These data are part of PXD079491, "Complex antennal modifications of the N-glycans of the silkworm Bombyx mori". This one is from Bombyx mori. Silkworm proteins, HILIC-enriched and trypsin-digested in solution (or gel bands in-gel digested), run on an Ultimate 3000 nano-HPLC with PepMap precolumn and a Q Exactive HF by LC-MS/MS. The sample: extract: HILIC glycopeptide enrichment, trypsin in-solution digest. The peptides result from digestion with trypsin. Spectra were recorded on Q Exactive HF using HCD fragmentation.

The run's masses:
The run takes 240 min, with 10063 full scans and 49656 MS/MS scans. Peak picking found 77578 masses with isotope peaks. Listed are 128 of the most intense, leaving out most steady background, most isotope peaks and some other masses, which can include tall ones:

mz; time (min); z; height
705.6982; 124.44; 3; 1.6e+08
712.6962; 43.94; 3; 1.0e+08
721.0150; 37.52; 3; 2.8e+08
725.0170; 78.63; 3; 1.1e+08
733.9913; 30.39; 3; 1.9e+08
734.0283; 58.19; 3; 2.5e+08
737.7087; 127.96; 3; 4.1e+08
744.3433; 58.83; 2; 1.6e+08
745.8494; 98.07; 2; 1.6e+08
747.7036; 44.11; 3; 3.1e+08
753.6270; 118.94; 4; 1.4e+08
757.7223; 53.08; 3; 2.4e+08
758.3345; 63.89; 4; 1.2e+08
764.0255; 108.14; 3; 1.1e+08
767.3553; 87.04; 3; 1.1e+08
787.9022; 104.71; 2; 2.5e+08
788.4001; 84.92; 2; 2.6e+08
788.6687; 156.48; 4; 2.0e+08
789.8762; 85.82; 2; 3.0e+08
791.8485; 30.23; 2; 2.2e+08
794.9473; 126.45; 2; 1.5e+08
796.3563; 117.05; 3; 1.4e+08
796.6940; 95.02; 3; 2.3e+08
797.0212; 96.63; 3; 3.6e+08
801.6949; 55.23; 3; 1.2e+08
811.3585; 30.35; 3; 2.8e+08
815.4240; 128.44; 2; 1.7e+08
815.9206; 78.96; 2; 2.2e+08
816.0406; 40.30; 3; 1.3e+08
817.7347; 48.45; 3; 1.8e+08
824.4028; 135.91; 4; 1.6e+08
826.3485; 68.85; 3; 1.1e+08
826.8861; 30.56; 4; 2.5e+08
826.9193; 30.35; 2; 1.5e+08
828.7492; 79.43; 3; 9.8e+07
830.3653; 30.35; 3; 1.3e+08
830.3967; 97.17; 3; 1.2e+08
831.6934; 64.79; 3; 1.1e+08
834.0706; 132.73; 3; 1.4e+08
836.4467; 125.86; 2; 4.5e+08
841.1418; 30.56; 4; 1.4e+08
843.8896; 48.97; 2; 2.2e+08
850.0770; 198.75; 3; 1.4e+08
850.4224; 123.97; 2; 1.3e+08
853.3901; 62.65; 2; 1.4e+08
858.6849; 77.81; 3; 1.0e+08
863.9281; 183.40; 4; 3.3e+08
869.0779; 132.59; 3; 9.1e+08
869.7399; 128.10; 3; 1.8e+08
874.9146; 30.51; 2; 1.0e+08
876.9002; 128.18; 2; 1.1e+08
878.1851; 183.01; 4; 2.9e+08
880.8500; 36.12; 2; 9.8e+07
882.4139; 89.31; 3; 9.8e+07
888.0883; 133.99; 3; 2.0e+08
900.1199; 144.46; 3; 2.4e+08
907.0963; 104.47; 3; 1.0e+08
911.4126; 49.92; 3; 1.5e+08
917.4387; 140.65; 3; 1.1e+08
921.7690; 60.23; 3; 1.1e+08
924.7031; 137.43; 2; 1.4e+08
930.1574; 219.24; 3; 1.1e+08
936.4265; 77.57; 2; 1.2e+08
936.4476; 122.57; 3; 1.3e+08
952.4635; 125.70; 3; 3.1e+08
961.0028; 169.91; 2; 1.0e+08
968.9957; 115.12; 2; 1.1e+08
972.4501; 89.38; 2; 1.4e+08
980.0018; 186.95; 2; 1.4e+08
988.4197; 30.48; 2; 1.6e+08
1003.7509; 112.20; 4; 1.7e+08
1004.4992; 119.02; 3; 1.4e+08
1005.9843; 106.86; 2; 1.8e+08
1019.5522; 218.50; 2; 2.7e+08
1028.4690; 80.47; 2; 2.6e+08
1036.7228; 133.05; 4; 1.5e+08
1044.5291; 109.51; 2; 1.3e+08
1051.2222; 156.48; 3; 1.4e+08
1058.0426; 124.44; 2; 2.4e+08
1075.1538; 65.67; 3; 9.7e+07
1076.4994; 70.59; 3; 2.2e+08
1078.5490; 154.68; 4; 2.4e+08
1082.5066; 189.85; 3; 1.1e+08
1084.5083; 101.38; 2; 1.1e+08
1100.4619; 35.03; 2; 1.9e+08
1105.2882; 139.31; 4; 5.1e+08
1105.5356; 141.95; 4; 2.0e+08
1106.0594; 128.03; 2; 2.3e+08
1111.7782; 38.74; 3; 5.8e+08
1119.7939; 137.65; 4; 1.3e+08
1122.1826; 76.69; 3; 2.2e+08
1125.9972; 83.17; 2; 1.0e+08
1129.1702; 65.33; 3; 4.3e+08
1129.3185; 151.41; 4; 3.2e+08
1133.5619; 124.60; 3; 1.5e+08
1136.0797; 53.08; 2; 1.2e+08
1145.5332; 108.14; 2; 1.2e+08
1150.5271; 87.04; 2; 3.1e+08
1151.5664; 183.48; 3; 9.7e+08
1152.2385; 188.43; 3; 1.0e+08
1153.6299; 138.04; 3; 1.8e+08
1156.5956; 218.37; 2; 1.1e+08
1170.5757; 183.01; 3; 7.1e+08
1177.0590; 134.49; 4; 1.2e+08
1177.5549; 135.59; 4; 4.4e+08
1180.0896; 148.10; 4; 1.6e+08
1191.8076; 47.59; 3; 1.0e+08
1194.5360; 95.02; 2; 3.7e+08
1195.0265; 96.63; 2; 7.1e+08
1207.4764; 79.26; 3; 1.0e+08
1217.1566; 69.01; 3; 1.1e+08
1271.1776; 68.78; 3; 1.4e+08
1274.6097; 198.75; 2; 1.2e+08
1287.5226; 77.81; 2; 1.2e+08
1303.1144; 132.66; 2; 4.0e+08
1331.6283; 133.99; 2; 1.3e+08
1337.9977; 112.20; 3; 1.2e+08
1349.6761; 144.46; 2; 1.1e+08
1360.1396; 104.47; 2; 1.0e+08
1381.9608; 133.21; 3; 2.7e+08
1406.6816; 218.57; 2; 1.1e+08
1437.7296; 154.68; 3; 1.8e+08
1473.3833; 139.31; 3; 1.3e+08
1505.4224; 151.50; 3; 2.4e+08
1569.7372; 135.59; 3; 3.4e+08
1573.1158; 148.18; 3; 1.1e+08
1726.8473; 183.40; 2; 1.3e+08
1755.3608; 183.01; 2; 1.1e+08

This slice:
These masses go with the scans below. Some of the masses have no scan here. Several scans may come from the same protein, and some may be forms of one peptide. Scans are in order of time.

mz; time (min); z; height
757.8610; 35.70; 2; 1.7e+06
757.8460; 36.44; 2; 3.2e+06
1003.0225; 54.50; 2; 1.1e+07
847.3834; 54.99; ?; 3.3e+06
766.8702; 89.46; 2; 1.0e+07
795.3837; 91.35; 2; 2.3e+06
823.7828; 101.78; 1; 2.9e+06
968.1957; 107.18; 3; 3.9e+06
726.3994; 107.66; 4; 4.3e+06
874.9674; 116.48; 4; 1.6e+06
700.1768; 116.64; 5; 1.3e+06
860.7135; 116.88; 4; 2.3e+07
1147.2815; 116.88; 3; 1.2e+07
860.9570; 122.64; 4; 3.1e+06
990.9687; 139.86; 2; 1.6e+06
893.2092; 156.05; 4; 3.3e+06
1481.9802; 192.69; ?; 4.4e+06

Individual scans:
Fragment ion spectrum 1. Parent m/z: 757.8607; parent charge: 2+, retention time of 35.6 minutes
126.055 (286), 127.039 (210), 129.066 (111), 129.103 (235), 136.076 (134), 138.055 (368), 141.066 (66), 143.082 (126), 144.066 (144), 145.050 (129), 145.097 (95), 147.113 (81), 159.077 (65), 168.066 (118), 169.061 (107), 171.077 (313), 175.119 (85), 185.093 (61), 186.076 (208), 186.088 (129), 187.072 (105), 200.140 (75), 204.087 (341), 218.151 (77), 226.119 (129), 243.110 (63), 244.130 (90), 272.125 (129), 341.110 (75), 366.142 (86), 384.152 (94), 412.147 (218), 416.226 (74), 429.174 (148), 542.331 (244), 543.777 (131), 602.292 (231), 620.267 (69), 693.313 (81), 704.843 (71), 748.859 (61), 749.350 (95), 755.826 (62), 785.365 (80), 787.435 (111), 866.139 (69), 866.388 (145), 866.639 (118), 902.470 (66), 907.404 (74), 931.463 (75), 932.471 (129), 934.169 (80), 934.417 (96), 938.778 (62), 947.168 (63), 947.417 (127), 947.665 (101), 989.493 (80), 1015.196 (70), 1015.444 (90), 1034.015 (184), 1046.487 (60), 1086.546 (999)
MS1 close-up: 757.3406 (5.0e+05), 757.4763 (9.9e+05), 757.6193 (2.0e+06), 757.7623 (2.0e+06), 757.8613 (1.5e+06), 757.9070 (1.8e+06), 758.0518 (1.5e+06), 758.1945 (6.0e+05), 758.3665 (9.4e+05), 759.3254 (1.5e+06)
Candidate sequences:
#1 AGNGEPSDGSTPQVAK [99%]
Protein: Hemolin (A0A8R2M820)
Peak annotations: {"129.066": "b2", "129.103": "y1-H2O", "147.113": "y1", "200.140": "y2-H2O", "218.151": "y2", "243.110": "b3", "412.147": "b5-NH3", "429.174": "b5", "542.331": "y5", "543.777": "y11(2+)", "748.859": "prec-H2O(2+)", "749.350": "prec-NH3(2+)", "787.435": "y8", "989.493": "y10", "1086.546": "y11"}

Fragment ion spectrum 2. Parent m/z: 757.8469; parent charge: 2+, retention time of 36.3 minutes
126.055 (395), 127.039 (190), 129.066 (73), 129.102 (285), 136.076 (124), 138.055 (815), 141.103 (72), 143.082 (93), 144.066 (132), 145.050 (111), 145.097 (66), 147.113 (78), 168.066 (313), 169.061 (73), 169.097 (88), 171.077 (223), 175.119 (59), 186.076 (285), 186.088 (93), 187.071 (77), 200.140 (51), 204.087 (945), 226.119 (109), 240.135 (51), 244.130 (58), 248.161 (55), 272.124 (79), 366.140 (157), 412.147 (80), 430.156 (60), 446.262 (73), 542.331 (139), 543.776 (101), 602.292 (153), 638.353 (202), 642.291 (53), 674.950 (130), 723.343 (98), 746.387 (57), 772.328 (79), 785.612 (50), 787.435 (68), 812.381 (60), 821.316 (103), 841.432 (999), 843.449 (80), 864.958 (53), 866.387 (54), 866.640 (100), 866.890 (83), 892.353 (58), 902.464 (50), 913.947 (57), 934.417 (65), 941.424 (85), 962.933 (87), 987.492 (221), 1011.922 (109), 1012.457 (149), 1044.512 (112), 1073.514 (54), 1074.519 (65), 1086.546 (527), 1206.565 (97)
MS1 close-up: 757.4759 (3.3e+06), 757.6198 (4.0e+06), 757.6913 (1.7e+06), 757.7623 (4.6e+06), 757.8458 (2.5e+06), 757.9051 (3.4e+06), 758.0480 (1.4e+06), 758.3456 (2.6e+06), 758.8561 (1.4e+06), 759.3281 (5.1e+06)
Same precursor as scan 1. Shared peaks include scan 1's b2, y1, y5, y8, y11 and y11(2+).
Candidate sequences:
#1 AGNGEPSDGSTPQVAK [90%]
Protein: Hemolin (A0A8R2M820)
Peak annotations: {"129.066": "b2", "129.102": "y1-H2O", "147.113": "y1", "200.140": "y2-H2O", "412.147": "b5-NH3", "542.331": "y5", "543.776": "y11(2+)", "787.435": "y8", "902.464": "y9", "1086.546": "y11"}

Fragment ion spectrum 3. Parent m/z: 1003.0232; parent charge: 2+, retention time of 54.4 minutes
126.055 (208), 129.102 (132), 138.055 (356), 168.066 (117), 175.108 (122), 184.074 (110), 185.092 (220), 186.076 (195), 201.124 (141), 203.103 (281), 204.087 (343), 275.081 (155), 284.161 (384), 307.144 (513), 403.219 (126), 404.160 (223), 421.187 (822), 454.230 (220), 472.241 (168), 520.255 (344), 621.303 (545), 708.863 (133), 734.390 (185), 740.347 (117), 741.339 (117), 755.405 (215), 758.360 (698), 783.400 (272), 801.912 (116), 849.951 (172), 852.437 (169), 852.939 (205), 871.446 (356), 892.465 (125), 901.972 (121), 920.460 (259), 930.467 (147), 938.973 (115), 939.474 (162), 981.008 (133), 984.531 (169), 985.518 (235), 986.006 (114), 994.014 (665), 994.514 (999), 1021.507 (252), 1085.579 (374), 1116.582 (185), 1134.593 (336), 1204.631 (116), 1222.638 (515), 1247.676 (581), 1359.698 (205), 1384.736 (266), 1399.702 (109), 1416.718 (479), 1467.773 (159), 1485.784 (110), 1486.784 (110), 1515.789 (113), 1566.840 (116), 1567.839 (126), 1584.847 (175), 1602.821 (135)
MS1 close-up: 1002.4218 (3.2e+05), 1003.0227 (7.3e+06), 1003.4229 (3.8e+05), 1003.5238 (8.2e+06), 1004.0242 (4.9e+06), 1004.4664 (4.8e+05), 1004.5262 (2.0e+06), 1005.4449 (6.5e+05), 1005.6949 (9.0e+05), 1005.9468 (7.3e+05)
Candidate sequences:
#1 TTVTSVGHHTIIHTVNC(cam)K [99%]
Protein: Hemolin (A0A8R2M820)
Peak annotations: {"129.102": "y1-H2O", "175.108": "a2", "185.092": "b2-H2O", "201.124": "int. TV", "203.103": "b2", "275.081": "int. NC(cam)", "284.161": "b3-H2O", "307.144": "y2", "403.219": "b4", "404.160": "y3-NH3", "421.187": "y3", "472.241": "b5-H2O", "520.255": "y4", "621.303": "y5", "708.863": "y12(2+)", "734.390": "b14-H2O(2+)", "740.347": "y6-H2O", "741.339": "y6-NH3", "755.405": "a8", "758.360": "y6", "783.400": "b8", "801.912": "y14(2+)", "849.951": "b16(2+)", "852.437": "y15(2+)", "852.939": "y15(2+)+i", "871.446": "y7", "892.465": "a9", "901.972": "y16(2+)", "920.460": "b9", "984.531": "y8", "994.014": "prec-H2O(2+)", "994.514": "prec-NH3(2+)", "1021.507": "b10", "1085.579": "y9", "1116.582": "b11-H2O", "1134.593": "b11", "1204.631": "y10-H2O", "1222.638": "y10", "1247.676": "b12", "1359.698": "y11", "1384.736": "b13", "1399.702": "y12-NH3", "1416.718": "y12", "1467.773": "b14-H2O", "1485.784": "b14", "1486.784": "b14+i", "1515.789": "y13", "1566.840": "b15-H2O", "1567.839": "b15-H2O+i", "1584.847": "b15", "1602.821": "y14"}

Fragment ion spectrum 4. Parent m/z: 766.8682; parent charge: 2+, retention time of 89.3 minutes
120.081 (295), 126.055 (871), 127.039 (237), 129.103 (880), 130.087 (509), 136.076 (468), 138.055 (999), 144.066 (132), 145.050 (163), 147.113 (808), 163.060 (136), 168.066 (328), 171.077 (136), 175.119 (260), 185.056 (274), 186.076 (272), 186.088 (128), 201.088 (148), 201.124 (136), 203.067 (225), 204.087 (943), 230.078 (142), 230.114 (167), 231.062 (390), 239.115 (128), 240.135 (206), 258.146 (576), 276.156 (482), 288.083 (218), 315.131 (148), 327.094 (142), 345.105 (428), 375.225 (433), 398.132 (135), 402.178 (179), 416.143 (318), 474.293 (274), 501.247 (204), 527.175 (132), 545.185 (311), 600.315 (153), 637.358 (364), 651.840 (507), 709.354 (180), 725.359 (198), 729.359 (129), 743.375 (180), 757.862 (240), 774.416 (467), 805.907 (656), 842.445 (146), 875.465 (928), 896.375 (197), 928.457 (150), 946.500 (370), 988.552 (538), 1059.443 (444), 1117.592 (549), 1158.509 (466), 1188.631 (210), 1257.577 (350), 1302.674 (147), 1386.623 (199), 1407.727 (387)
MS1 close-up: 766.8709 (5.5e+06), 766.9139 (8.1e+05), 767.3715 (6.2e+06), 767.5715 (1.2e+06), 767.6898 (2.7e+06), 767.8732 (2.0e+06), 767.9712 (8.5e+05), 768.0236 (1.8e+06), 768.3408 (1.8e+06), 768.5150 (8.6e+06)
Candidate sequences:
#1 DDGGAEITHYVVEK [99%]
Protein: Hemolin (A0A8R2M820)
Peak annotations: {"129.103": "y1-H2O", "130.087": "y1-NH3", "136.076": "imm Y", "147.113": "y1", "186.088": "int. GGA", "201.088": "int. AE", "203.067": "a2", "230.078": "int. DGG", "231.062": "b2", "239.115": "int. TH", "258.146": "y2-H2O", "276.156": "y2", "288.083": "b3", "315.131": "int. GGAE", "327.094": "b4-H2O", "345.105": "b4", "375.225": "y3", "398.132": "b5-H2O", "402.178": "int. THY", "416.143": "b5", "474.293": "y4", "501.247": "int. THYV", "527.175": "b6-H2O", "545.185": "b6", "637.358": "y5", "651.840": "y12(2+)", "709.354": "y13(2+)", "757.862": "prec-H2O(2+)", "774.416": "y6", "875.465": "y7", "896.375": "b9", "988.552": "y8", "1059.443": "b10", "1117.592": "y9", "1158.509": "b11", "1188.631": "y10", "1257.577": "b12", "1302.674": "y12", "1386.623": "b13"}

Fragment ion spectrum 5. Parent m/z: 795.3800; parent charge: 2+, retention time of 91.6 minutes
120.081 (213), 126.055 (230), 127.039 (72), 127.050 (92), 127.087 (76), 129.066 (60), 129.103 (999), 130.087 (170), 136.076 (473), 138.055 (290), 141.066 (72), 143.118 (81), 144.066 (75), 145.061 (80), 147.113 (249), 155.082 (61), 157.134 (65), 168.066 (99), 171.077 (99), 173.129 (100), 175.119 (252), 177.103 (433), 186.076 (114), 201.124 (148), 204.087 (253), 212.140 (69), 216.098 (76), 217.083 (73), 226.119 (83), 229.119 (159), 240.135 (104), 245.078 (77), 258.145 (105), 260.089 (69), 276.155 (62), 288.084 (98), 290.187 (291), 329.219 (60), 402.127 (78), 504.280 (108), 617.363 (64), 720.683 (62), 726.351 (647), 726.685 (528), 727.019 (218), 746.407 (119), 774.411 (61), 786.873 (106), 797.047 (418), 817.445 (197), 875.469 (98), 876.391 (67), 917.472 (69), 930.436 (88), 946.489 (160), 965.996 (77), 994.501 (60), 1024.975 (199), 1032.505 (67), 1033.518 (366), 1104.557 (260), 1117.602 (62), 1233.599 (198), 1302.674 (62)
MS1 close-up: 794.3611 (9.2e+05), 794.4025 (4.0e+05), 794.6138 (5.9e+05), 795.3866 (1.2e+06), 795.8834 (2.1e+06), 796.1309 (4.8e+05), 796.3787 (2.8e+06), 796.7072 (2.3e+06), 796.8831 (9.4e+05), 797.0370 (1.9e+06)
Against scan 4, this peptide measures about 57.02 Da heavier. The peaks in common include scan 4's y1, y2, y6, y7, y9 and y12. Shifted by that mass: that scan's b2 to 288.084, b4 to 402.127.
Candidate sequences:
#1 (cam)-DDGGAEITHYVVEK [60%]
#2 DD(cam)GGAEITHYVVEK [5%]
#3 D(cam)DGGAEITHYVVEK [5%]
#4 another sequence or form [30%]
The site of the modification is ambiguous.
Protein: Hemolin (A0A8R2M820), if the peptide is right
Peak annotations (first sequence): {"129.103": "y1-H2O", "130.087": "y1-NH3", "136.076": "imm Y", "145.061": "a1", "147.113": "y1", "258.145": "y2-H2O", "260.089": "a2", "276.155": "y2", "288.084": "b2", "402.127": "b4", "774.411": "y6", "786.873": "prec-NH3(2+)", "875.469": "y7", "1117.602": "y9", "1302.674": "y12"}

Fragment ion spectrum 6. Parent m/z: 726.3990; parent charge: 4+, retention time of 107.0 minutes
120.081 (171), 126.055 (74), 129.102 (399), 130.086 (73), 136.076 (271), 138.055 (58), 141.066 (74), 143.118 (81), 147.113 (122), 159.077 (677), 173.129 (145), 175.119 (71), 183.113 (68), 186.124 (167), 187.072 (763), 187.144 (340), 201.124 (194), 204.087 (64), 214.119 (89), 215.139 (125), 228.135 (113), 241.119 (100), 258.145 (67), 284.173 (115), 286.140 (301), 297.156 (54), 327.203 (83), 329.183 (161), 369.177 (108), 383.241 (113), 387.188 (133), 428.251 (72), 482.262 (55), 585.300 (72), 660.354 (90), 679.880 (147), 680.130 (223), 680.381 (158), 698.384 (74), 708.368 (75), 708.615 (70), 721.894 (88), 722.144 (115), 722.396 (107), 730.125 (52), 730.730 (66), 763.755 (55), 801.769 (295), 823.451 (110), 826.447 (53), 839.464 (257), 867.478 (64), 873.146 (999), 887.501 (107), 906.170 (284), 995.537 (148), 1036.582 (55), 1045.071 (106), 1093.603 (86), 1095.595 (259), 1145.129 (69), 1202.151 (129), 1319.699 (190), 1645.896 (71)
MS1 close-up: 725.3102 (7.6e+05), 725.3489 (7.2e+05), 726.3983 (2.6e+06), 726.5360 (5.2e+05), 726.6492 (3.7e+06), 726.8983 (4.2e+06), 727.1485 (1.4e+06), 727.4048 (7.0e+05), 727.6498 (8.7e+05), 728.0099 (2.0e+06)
Candidate sequences:
#1 DAVTINVTVTDKPTKPEGPIQISDVHK [99%]
Protein: Hemolin (A0A8R2M820)
Peak annotations: {"129.102": "y1-H2O", "130.086": "y1-NH3", "147.113": "y1", "159.077": "a2", "173.129": "int. VT-CO", "183.113": "int. VT-H2O", "186.124": "int. NV-CO", "187.072": "b2", "187.144": "int. TI-CO", "201.124": "int. VT", "214.119": "int. NV", "215.139": "int. TI", "228.135": "int. IN", "258.145": "a3", "284.173": "y2", "286.140": "b3", "327.203": "int. INV", "329.183": "int. TIN", "369.177": "b4-H2O", "383.241": "y3", "387.188": "b4", "428.251": "int. VTIN", "482.262": "b5-H2O", "585.300": "y5", "660.354": "y12(2+)", "679.880": "y25(4+)", "680.130": "y25(4+)+i", "680.381": "y6-H2O", "698.384": "y6", "721.894": "prec-H2O(4+)", "722.144": "prec-NH3(4+)", "722.396": "prec-NH3(4+)+i", "730.730": "y20(3+)", "763.755": "y21(3+)", "801.769": "y22(3+)", "823.451": "y15(2+)", "826.447": "y7", "839.464": "y23(3+)", "873.146": "y24(3+)", "887.501": "y16(2+)", "906.170": "y25(3+)", "995.537": "y18(2+)", "1036.582": "y9", "1045.071": "y19(2+)", "1093.603": "y10", "1095.595": "y20(2+)", "1145.129": "y21(2+)", "1202.151": "y22(2+)", "1319.699": "y12", "1645.896": "y15"}

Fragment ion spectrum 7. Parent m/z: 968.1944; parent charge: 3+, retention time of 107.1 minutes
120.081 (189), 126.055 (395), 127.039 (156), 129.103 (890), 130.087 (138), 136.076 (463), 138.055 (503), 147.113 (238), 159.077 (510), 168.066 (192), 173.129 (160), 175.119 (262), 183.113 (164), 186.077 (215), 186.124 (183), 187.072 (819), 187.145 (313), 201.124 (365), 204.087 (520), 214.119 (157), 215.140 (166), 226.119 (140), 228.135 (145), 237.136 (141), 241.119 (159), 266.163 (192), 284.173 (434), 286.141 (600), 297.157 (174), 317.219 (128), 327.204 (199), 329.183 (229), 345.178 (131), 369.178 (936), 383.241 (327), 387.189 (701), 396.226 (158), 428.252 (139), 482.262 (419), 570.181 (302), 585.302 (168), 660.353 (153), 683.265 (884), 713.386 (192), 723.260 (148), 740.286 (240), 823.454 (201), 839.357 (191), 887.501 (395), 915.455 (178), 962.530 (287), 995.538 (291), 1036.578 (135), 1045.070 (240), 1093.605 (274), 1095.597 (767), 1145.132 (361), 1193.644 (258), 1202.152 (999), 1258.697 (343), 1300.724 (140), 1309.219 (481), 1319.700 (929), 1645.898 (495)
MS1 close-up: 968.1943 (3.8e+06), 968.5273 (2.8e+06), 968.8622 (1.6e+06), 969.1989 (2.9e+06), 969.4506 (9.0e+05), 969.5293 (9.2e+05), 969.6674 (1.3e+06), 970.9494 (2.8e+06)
The same neutral mass as scan 6, in a different charge state and at about the same time. Shared peaks include scan 6's y15, y15(2+), y16(2+), y18(2+), y19(2+), y20(2+), y21(2+) and y22(2+).
Candidate sequences:
#1 DAVTINVTVTDKPTKPEGPIQISDVHK [99%]
Protein: Hemolin (A0A8R2M820)
Peak annotations: {"129.103": "y1-H2O", "130.087": "y1-NH3", "147.113": "y1", "159.077": "a2", "173.129": "int. VT-CO", "183.113": "int. VT-H2O", "186.124": "int. NV-CO", "187.072": "b2", "187.145": "int. TI-CO", "201.124": "int. VT", "214.119": "int. NV", "215.140": "int. TI", "228.135": "int. IN", "237.136": "int. VH", "266.163": "y2-H2O", "284.173": "y2", "286.141": "b3", "327.204": "int. INV", "329.183": "int. TIN", "345.178": "int. TDK", "369.178": "b4-H2O", "383.241": "y3", "387.189": "b4", "396.226": "int. GPIQ", "428.252": "int. VTIN", "482.262": "b5-H2O", "585.302": "y5", "660.353": "y12(2+)", "713.386": "b7", "823.454": "y15(2+)", "887.501": "y16(2+)", "995.538": "y18(2+)", "1036.578": "y9", "1045.070": "y19(2+)", "1093.605": "y10", "1095.597": "y20(2+)", "1145.132": "y21(2+)", "1193.644": "y22-NH3(2+)", "1202.152": "y22(2+)", "1258.697": "y23(2+)", "1309.219": "y24(2+)", "1319.700": "y12", "1645.898": "y15"}

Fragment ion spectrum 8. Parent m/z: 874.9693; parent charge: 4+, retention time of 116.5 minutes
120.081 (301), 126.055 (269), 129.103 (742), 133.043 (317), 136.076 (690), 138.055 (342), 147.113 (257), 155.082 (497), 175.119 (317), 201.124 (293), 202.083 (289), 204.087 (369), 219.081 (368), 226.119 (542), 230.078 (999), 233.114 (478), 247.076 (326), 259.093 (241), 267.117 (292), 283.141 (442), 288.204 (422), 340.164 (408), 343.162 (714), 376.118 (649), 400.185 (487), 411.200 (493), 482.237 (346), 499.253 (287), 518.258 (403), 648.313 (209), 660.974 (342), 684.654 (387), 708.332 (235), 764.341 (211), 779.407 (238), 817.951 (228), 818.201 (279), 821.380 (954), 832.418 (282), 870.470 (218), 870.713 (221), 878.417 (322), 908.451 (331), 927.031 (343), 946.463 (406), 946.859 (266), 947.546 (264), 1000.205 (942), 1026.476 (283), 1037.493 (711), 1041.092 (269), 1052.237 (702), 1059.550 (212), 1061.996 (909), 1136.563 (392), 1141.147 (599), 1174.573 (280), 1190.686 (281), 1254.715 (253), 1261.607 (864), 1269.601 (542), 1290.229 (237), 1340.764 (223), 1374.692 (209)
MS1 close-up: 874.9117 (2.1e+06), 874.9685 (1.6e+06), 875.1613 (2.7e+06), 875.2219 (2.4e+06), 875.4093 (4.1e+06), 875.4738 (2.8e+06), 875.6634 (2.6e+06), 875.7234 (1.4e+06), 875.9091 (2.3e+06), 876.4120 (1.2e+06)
Candidate sequences:
#1 NDLGVC(cam)SATAQVTVLDKPSRPEK(cam)PLTVSDITK [10%]
#2 NDLGVC(cam)SATAQVTVLDKPSRPE(cam)KPLTVSDITK [10%]
#3 NDLGVC(cam)SATAQVTVLDK(cam)PSRPEKPLTVSDITK [10%]
#4 NDLGVC(cam)SATAQVTVLDKPSRPEKPLTVSD(cam)ITK [10%]
#5 another sequence or form [60%]
The site of the modification is ambiguous.
Protein: Hemolin (A0A8R2M820), if the peptide is right
Peak annotations (first sequence): {"129.103": "y1-H2O", "133.043": "imm C(cam)", "147.113": "y1", "202.083": "a2", "230.078": "b2", "343.162": "b3", "400.185": "b4", "499.253": "b5", "870.470": "prec-H2O(4+)", "870.713": "prec-NH3(4+)", "927.031": "y16(2+)", "946.859": "y26(3+)", "1000.205": "y27(3+)", "1041.092": "y18(2+)", "1052.237": "y29(3+)", "1141.147": "y20(2+)", "1190.686": "y21(2+)", "1254.715": "y22(2+)", "1290.229": "y23(2+)", "1340.764": "y24(2+)"}

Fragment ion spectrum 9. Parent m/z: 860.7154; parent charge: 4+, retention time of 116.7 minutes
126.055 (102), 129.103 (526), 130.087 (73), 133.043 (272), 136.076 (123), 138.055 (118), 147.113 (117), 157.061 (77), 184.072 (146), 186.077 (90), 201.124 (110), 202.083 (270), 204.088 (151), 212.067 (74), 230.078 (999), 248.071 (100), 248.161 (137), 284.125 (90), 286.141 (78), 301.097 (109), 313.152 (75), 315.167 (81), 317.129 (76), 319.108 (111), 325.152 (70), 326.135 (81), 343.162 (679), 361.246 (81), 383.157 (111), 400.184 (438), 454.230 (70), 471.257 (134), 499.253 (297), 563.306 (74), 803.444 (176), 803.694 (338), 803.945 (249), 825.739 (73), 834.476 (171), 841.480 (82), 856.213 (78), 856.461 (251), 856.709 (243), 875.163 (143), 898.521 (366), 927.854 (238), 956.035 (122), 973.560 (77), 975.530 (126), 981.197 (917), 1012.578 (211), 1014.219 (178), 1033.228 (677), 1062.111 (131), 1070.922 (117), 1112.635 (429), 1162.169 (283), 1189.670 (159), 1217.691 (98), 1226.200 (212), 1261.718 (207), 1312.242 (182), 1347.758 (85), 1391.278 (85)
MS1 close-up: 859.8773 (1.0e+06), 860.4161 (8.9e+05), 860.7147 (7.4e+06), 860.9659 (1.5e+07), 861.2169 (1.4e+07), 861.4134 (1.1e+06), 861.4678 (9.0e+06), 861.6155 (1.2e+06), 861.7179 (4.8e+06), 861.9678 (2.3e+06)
Candidate sequences:
#1 NDLGVC(cam)SATAQVTVLDKPSRPEKPLTVSDITK [99%]
Protein: Hemolin (A0A8R2M820)
Peak annotations: {"129.103": "y1-H2O", "130.087": "y1-NH3", "133.043": "imm C(cam)", "147.113": "y1", "201.124": "int. VT", "202.083": "a2", "212.067": "b2-H2O", "230.078": "b2", "248.071": "int. C(cam)S", "248.161": "y2", "286.141": "int. DLG", "301.097": "int. C(cam)SA-H2O", "315.167": "a3", "317.129": "int. GVC(cam)", "319.108": "int. C(cam)SA", "325.152": "b3-H2O", "326.135": "b3-NH3", "343.162": "b3", "361.246": "y3", "383.157": "b4-NH3", "400.184": "b4", "471.257": "a5", "499.253": "b5", "563.306": "y5", "803.444": "y30(4+)", "803.694": "y30(4+)+i", "803.945": "y30(4+)+2i", "834.476": "y15(2+)", "841.480": "y23(3+)", "856.213": "prec-H2O(4+)", "856.461": "prec-NH3(4+)", "856.709": "prec-NH3(4+)+i", "875.163": "y24(3+)", "898.521": "y16(2+)", "927.854": "y26(3+)", "956.035": "y17(2+)", "973.560": "y9", "981.197": "y27(3+)", "1012.578": "y18(2+)", "1014.219": "y28(3+)", "1033.228": "y29(3+)", "1062.111": "y19(2+)", "1070.922": "y30(3+)", "1112.635": "y20(2+)", "1162.169": "y21(2+)", "1217.691": "y22-NH3(2+)", "1226.200": "y22(2+)", "1261.718": "y23(2+)", "1312.242": "y24(2+)", "1347.758": "y25(2+)", "1391.278": "y26(2+)"}

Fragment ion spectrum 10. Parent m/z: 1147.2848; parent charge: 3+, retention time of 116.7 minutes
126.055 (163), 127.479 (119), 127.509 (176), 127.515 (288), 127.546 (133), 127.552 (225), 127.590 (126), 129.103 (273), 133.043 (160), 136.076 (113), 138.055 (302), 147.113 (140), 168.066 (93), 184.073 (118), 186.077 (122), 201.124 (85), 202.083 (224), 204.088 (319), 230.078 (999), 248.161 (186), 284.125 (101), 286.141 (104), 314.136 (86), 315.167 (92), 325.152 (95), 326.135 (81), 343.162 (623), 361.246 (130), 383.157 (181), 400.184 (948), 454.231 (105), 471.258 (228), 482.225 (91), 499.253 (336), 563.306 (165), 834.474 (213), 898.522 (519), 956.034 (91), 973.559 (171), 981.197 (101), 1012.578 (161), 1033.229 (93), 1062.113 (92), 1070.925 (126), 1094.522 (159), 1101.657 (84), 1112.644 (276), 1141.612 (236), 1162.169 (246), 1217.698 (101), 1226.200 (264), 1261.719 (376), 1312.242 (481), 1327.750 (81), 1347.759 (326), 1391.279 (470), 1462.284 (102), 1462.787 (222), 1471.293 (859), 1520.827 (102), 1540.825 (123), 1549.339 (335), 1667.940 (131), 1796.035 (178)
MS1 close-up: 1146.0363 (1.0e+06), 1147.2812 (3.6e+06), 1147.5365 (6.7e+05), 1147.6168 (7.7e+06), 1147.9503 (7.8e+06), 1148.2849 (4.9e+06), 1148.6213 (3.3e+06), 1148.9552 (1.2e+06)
The same neutral mass as scan 9, in a different charge state and at about the same time. Shared peaks include scan 9's y21(2+), y22(2+), y23(2+), y24(2+), y25(2+), y26(2+), y29(3+) and y30(3+).
Candidate sequences:
#1 NDLGVC(cam)SATAQVTVLDKPSRPEKPLTVSDITK [99%]
Protein: Hemolin (A0A8R2M820)
Peak annotations: {"129.103": "y1-H2O", "133.043": "imm C(cam)", "147.113": "y1", "201.124": "int. VT", "202.083": "a2", "230.078": "b2", "248.161": "y2", "286.141": "int. DLG", "315.167": "a3", "325.152": "b3-H2O", "326.135": "b3-NH3", "343.162": "b3", "361.246": "y3", "383.157": "b4-NH3", "400.184": "b4", "471.258": "a5", "482.225": "b5-NH3", "499.253": "b5", "563.306": "y5", "834.474": "y15(2+)", "898.522": "y16(2+)", "956.034": "y17(2+)", "973.559": "y9", "1012.578": "y18(2+)", "1033.229": "y29(3+)", "1062.113": "y19(2+)", "1070.925": "y30(3+)", "1101.657": "y10", "1112.644": "y20(2+)", "1141.612": "prec-NH3(3+)", "1162.169": "y21(2+)", "1226.200": "y22(2+)", "1261.719": "y23(2+)", "1312.242": "y24(2+)", "1327.750": "y12", "1347.759": "y25(2+)", "1391.279": "y26(2+)", "1462.284": "y27-H2O(2+)", "1462.787": "y27-NH3(2+)", "1471.293": "y27(2+)", "1520.827": "y28(2+)", "1540.825": "y29-NH3(2+)", "1549.339": "y29(2+)", "1667.940": "y15", "1796.035": "y16"}

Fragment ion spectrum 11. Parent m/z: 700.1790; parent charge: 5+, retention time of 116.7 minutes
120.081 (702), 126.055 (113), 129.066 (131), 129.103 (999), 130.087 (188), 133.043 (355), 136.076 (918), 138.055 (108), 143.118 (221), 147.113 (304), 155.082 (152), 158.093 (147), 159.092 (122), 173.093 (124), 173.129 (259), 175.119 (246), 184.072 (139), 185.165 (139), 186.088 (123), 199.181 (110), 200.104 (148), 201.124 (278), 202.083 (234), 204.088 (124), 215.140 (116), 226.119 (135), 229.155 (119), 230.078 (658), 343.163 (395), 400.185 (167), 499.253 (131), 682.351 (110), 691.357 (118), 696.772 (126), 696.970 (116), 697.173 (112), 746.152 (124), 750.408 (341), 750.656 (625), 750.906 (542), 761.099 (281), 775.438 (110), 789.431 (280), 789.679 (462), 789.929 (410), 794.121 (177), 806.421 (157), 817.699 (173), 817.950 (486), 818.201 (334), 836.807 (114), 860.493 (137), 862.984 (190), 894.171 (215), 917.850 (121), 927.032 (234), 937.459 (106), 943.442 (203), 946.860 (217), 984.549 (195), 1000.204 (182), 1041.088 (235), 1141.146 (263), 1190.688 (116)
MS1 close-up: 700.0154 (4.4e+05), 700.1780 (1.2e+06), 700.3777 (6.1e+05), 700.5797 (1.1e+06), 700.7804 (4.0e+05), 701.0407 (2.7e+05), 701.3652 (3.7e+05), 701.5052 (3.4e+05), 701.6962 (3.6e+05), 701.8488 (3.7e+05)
Candidate sequences:
#1 NDLGVC(cam)SATAQVTVLDKPSRPEK(cam)PLTVSDITK [25%]
#2 NDLGVC(cam)SATAQVTVLDKPSRPE(cam)KPLTVSDITK [20%]
#3 NDLGVC(cam)SATAQVTVLDKPSRPEKPLTVSD(cam)ITK [20%]
#4 another sequence or form [35%]
The site of the modification is ambiguous.
Protein: Hemolin (A0A8R2M820), if the peptide is right
Peak annotations (first sequence): {"129.103": "y1-H2O", "130.087": "y1-NH3", "133.043": "imm C(cam)", "147.113": "y1", "202.083": "a2", "230.078": "b2", "343.163": "b3", "400.185": "b4", "499.253": "b5", "696.772": "prec-NH3(5+)", "696.970": "prec-NH3(5+)+i", "697.173": "prec-NH3(5+)+2i", "761.099": "y20(3+)", "794.121": "y21(3+)", "836.807": "y22(3+)", "860.493": "y23(3+)", "862.984": "y15(2+)", "894.171": "y24(3+)", "917.850": "y25(3+)", "927.032": "y16(2+)", "946.860": "y26(3+)", "984.549": "y17(2+)", "1000.204": "y27(3+)", "1041.088": "y18(2+)", "1141.146": "y20(2+)", "1190.688": "y21(2+)"}

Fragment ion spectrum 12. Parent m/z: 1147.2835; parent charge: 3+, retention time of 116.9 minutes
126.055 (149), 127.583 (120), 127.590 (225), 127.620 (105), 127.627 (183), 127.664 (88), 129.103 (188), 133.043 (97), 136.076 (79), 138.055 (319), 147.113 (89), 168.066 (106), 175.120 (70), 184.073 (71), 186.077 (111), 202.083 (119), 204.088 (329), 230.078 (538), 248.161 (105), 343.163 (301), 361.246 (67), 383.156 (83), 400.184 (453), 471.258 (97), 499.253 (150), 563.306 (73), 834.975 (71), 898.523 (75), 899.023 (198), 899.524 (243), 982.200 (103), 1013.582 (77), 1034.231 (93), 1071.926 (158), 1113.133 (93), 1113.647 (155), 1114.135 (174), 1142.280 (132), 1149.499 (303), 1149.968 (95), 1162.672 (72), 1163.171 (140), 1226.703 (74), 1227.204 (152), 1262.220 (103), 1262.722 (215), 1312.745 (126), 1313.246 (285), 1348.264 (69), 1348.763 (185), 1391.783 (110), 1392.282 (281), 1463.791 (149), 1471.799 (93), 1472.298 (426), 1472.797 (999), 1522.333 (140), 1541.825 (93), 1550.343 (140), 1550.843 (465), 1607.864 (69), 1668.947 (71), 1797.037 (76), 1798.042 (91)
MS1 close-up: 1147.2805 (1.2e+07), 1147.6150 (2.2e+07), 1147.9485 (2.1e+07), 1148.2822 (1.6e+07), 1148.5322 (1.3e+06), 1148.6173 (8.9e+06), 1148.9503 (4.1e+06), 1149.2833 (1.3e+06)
Same neutral mass as scan 9, in a different charge state and at about the same time. The peaks in common include that scan's b3, b4, b5, y1, y2, y3, y5 and y16(2+).
Candidate sequences:
#1 NDLGVC(cam)SATAQVTVLDKPSRPEKPLTVSDITK [90%]
Protein: Hemolin (A0A8R2M820)
Peak annotations: {"129.103": "y1-H2O", "133.043": "imm C(cam)", "147.113": "y1", "202.083": "a2", "230.078": "b2", "248.161": "y2", "343.163": "b3", "361.246": "y3", "383.156": "b4-NH3", "400.184": "b4", "471.258": "a5", "499.253": "b5", "563.306": "y5", "898.523": "y16(2+)"}

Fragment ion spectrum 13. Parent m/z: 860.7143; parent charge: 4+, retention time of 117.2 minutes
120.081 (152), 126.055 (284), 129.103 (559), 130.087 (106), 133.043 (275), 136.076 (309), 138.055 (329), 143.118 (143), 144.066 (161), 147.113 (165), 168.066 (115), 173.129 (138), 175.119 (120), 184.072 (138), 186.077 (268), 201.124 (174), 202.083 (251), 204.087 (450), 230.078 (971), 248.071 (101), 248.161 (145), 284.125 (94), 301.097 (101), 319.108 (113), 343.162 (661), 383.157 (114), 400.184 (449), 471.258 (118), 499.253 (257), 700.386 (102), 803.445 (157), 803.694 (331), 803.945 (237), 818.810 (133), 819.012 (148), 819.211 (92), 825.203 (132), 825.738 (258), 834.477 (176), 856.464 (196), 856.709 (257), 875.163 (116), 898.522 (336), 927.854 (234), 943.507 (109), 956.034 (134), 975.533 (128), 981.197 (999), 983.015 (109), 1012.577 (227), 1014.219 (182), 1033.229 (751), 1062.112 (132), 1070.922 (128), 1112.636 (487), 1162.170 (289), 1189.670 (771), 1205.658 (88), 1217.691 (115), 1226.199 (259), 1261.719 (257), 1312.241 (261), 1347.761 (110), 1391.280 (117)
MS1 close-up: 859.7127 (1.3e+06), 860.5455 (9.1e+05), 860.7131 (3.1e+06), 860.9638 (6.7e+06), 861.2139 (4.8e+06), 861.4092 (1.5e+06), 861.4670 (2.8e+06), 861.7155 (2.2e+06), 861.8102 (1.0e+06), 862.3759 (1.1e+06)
The same neutral mass as scan 12, at another charge and at about the same time. Recurring here: scan 12's b2, b3, b4, b5, y1, y2 and y16(2+).
Candidate sequences:
#1 NDLGVC(cam)SATAQVTVLDKPSRPEKPLTVSDITK [99%]
Protein: Hemolin (A0A8R2M820)
Peak annotations: {"129.103": "y1-H2O", "130.087": "y1-NH3", "133.043": "imm C(cam)", "147.113": "y1", "173.129": "int. VT-CO", "201.124": "int. VT", "202.083": "a2", "230.078": "b2", "248.071": "int. C(cam)S", "248.161": "y2", "301.097": "int. C(cam)SA-H2O", "319.108": "int. C(cam)SA", "343.162": "b3", "383.157": "b4-NH3", "400.184": "b4", "471.258": "a5", "499.253": "b5", "803.445": "y30(4+)", "803.694": "y30(4+)+i", "803.945": "y30(4+)+2i", "834.477": "y15(2+)", "875.163": "y24(3+)", "898.522": "y16(2+)", "927.854": "y26(3+)", "956.034": "y17(2+)", "981.197": "y27(3+)", "1012.577": "y18(2+)", "1014.219": "y28(3+)", "1033.229": "y29(3+)", "1062.112": "y19(2+)", "1070.922": "y30(3+)", "1112.636": "y20(2+)", "1162.170": "y21(2+)", "1217.691": "y22-NH3(2+)", "1226.199": "y22(2+)", "1261.719": "y23(2+)", "1312.241": "y24(2+)", "1347.761": "y25(2+)", "1391.280": "y26(2+)"}

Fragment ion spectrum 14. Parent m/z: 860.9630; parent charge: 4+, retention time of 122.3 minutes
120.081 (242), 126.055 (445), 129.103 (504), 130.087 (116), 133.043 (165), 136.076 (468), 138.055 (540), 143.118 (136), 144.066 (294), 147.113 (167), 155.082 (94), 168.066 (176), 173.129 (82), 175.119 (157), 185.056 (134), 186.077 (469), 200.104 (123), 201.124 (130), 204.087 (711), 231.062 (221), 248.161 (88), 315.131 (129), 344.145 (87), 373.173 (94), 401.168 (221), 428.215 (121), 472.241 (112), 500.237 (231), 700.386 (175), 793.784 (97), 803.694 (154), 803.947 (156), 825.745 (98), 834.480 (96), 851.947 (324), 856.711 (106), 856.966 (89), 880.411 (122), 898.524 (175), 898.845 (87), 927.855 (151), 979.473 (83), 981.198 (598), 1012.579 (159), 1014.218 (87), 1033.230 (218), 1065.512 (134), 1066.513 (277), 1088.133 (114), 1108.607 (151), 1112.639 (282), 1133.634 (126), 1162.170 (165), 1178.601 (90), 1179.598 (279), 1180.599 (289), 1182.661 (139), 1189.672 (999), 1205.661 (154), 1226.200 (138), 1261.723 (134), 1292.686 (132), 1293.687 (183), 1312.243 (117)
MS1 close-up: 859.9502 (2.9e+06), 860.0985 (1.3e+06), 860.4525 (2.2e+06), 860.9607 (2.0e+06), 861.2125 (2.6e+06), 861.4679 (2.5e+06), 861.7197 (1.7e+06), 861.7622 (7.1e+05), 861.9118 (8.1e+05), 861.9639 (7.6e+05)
Against scan 10, the neutral mass is about 0.99 Da heavier. Recurring here: scan 10's y16(2+), y18(2+), y20(2+), y21(2+), y22(2+), y23(2+), y24(2+) and y29(3+). Shifted by that mass: scan 10's b2 to 231.062, b3 to 344.145, b4 to 401.168, b5 to 500.237.
Candidate sequences:
#1 N(deam)DLGVC(cam)SATAQVTVLDKPSRPEKPLTVSDITK [95%]
Protein: Hemolin (A0A8R2M820)
Peak annotations: {"129.103": "y1-H2O", "130.087": "y1-NH3", "133.043": "imm C(cam)", "147.113": "y1", "231.062": "b2", "248.161": "y2", "344.145": "b3", "373.173": "a4", "401.168": "b4", "428.215": "int. DKPS", "472.241": "a5", "500.237": "b5", "834.480": "y15(2+)", "898.524": "y16(2+)", "898.845": "y25(3+)", "927.855": "y26(3+)", "981.198": "y27(3+)", "1012.579": "y18(2+)", "1014.218": "y28(3+)", "1033.230": "y29(3+)", "1112.639": "y20(2+)", "1162.170": "y21(2+)", "1226.200": "y22(2+)", "1261.723": "y23(2+)", "1312.243": "y24(2+)"}

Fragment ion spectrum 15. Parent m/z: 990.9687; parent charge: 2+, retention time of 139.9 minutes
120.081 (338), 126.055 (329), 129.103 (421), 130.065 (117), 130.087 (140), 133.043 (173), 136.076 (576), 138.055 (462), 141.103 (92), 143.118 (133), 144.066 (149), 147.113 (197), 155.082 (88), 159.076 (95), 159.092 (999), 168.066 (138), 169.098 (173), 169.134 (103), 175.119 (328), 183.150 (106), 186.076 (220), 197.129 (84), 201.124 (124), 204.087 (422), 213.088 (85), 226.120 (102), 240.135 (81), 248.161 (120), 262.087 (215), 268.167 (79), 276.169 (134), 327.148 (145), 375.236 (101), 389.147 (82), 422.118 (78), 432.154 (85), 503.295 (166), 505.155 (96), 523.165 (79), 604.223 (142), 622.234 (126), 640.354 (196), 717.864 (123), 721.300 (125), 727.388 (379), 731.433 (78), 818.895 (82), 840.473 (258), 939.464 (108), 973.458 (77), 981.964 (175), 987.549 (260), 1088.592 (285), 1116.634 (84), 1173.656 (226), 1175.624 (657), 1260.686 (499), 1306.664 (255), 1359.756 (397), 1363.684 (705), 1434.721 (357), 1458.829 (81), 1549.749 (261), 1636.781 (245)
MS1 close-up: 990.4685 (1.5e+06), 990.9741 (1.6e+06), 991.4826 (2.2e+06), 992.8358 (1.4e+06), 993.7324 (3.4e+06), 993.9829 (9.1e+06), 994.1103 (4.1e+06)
Candidate sequences:
#1 GTWSDAGMSTFLSHQVTR [99%]
Protein: Hemolin (A0A8R2M820)
Peak annotations: {"120.081": "imm F", "159.076": "b2", "159.092": "imm W", "175.119": "y1", "201.124": "int. LS", "276.169": "y2", "327.148": "b3-H2O", "375.236": "y3", "389.147": "int. WSD", "503.295": "y4", "640.354": "y5", "717.864": "y13(2+)", "727.388": "y6", "818.895": "y15(2+)", "840.473": "y7", "981.964": "prec-H2O(2+)", "987.549": "y8", "1088.592": "y9", "1175.624": "y10", "1306.664": "y11", "1363.684": "y12", "1434.721": "y13", "1549.749": "y14", "1636.781": "y15"}

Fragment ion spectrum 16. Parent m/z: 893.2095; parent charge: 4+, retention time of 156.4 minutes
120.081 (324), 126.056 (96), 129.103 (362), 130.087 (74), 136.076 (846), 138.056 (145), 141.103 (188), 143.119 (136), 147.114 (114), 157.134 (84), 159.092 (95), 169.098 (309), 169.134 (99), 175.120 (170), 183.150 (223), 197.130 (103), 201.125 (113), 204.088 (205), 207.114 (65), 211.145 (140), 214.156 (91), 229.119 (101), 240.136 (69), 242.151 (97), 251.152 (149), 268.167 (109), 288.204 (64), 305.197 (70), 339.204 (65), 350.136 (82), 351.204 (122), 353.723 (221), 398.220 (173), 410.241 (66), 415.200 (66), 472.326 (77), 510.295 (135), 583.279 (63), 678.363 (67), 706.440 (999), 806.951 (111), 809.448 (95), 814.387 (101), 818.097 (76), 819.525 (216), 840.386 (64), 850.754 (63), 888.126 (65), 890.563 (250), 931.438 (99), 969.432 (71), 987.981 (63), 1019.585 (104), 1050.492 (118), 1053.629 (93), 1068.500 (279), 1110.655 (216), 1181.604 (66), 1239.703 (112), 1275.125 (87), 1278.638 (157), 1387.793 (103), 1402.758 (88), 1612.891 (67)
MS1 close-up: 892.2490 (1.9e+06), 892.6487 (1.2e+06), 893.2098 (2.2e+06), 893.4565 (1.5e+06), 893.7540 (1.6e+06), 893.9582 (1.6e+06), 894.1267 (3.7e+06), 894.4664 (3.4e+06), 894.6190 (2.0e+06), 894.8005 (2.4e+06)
Candidate sequences:
#1 IKDFDKDFVELEWTRPQTDGGAPITGYVIEK picked at isotope +2 [60%]
#2 another sequence or form [40%]
Protein: Hemolin (A0A8R2M820), if the peptide is right
Peak annotations: {"120.081": "imm F", "129.103": "y1-H2O", "130.087": "y1-NH3", "136.076": "imm Y", "147.114": "y1", "159.092": "imm W", "339.204": "b3-H2O", "510.295": "y9(2+)", "809.448": "y7", "1019.585": "y9", "1275.125": "b22(2+)"}

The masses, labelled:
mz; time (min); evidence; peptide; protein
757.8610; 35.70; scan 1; AGNGEPSDGSTPQVAK; Hemolin (A0A8R2M820)
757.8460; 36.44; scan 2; AGNGEPSDGSTPQVAK; Hemolin (A0A8R2M820)
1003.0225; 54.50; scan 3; TTVTSVGHHTIIHTVNC(cam)K; Hemolin (A0A8R2M820)
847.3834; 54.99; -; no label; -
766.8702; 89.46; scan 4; DDGGAEITHYVVEK; Hemolin (A0A8R2M820)
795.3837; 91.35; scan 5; (cam)-DDGGAEITHYVVEK (uncertain); Hemolin (A0A8R2M820), if the peptide is right
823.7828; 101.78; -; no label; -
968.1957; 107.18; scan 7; DAVTINVTVTDKPTKPEGPIQISDVHK; Hemolin (A0A8R2M820)
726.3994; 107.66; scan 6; DAVTINVTVTDKPTKPEGPIQISDVHK; Hemolin (A0A8R2M820)
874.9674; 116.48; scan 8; NDLGVC(cam)SATAQVTVLDKPSRPEK(cam)PLTVSDITK (only a guess); Hemolin (A0A8R2M820), if the peptide is right
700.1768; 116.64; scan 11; NDLGVC(cam)SATAQVTVLDKPSRPEK(cam)PLTVSDITK (only a guess); Hemolin (A0A8R2M820), if the peptide is right
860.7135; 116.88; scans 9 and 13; NDLGVC(cam)SATAQVTVLDKPSRPEKPLTVSDITK; Hemolin (A0A8R2M820)
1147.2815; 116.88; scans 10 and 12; NDLGVC(cam)SATAQVTVLDKPSRPEKPLTVSDITK; Hemolin (A0A8R2M820)
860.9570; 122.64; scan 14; N(deam)DLGVC(cam)SATAQVTVLDKPSRPEKPLTVSDITK; Hemolin (A0A8R2M820)
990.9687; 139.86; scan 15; GTWSDAGMSTFLSHQVTR; Hemolin (A0A8R2M820)
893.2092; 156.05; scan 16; IKDFDKDFVELEWTRPQTDGGAPITGYVIEK picked at isotope +2 (uncertain); Hemolin (A0A8R2M820), if the peptide is right
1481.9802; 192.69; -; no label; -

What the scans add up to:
- Scans 1, 2, 3, 4, 6, 7, 9, 10, 12, 13, 14 and 15: 6 peptides of Hemolin (A0A8R2M820). These scans cover residues 5722-5748, 6351-6364, 6504-6519, 6602-6633, 6664-6681 and 6866-6883 of its 9878 residues. Scans 5, 8, 11 and 16 may belong here too.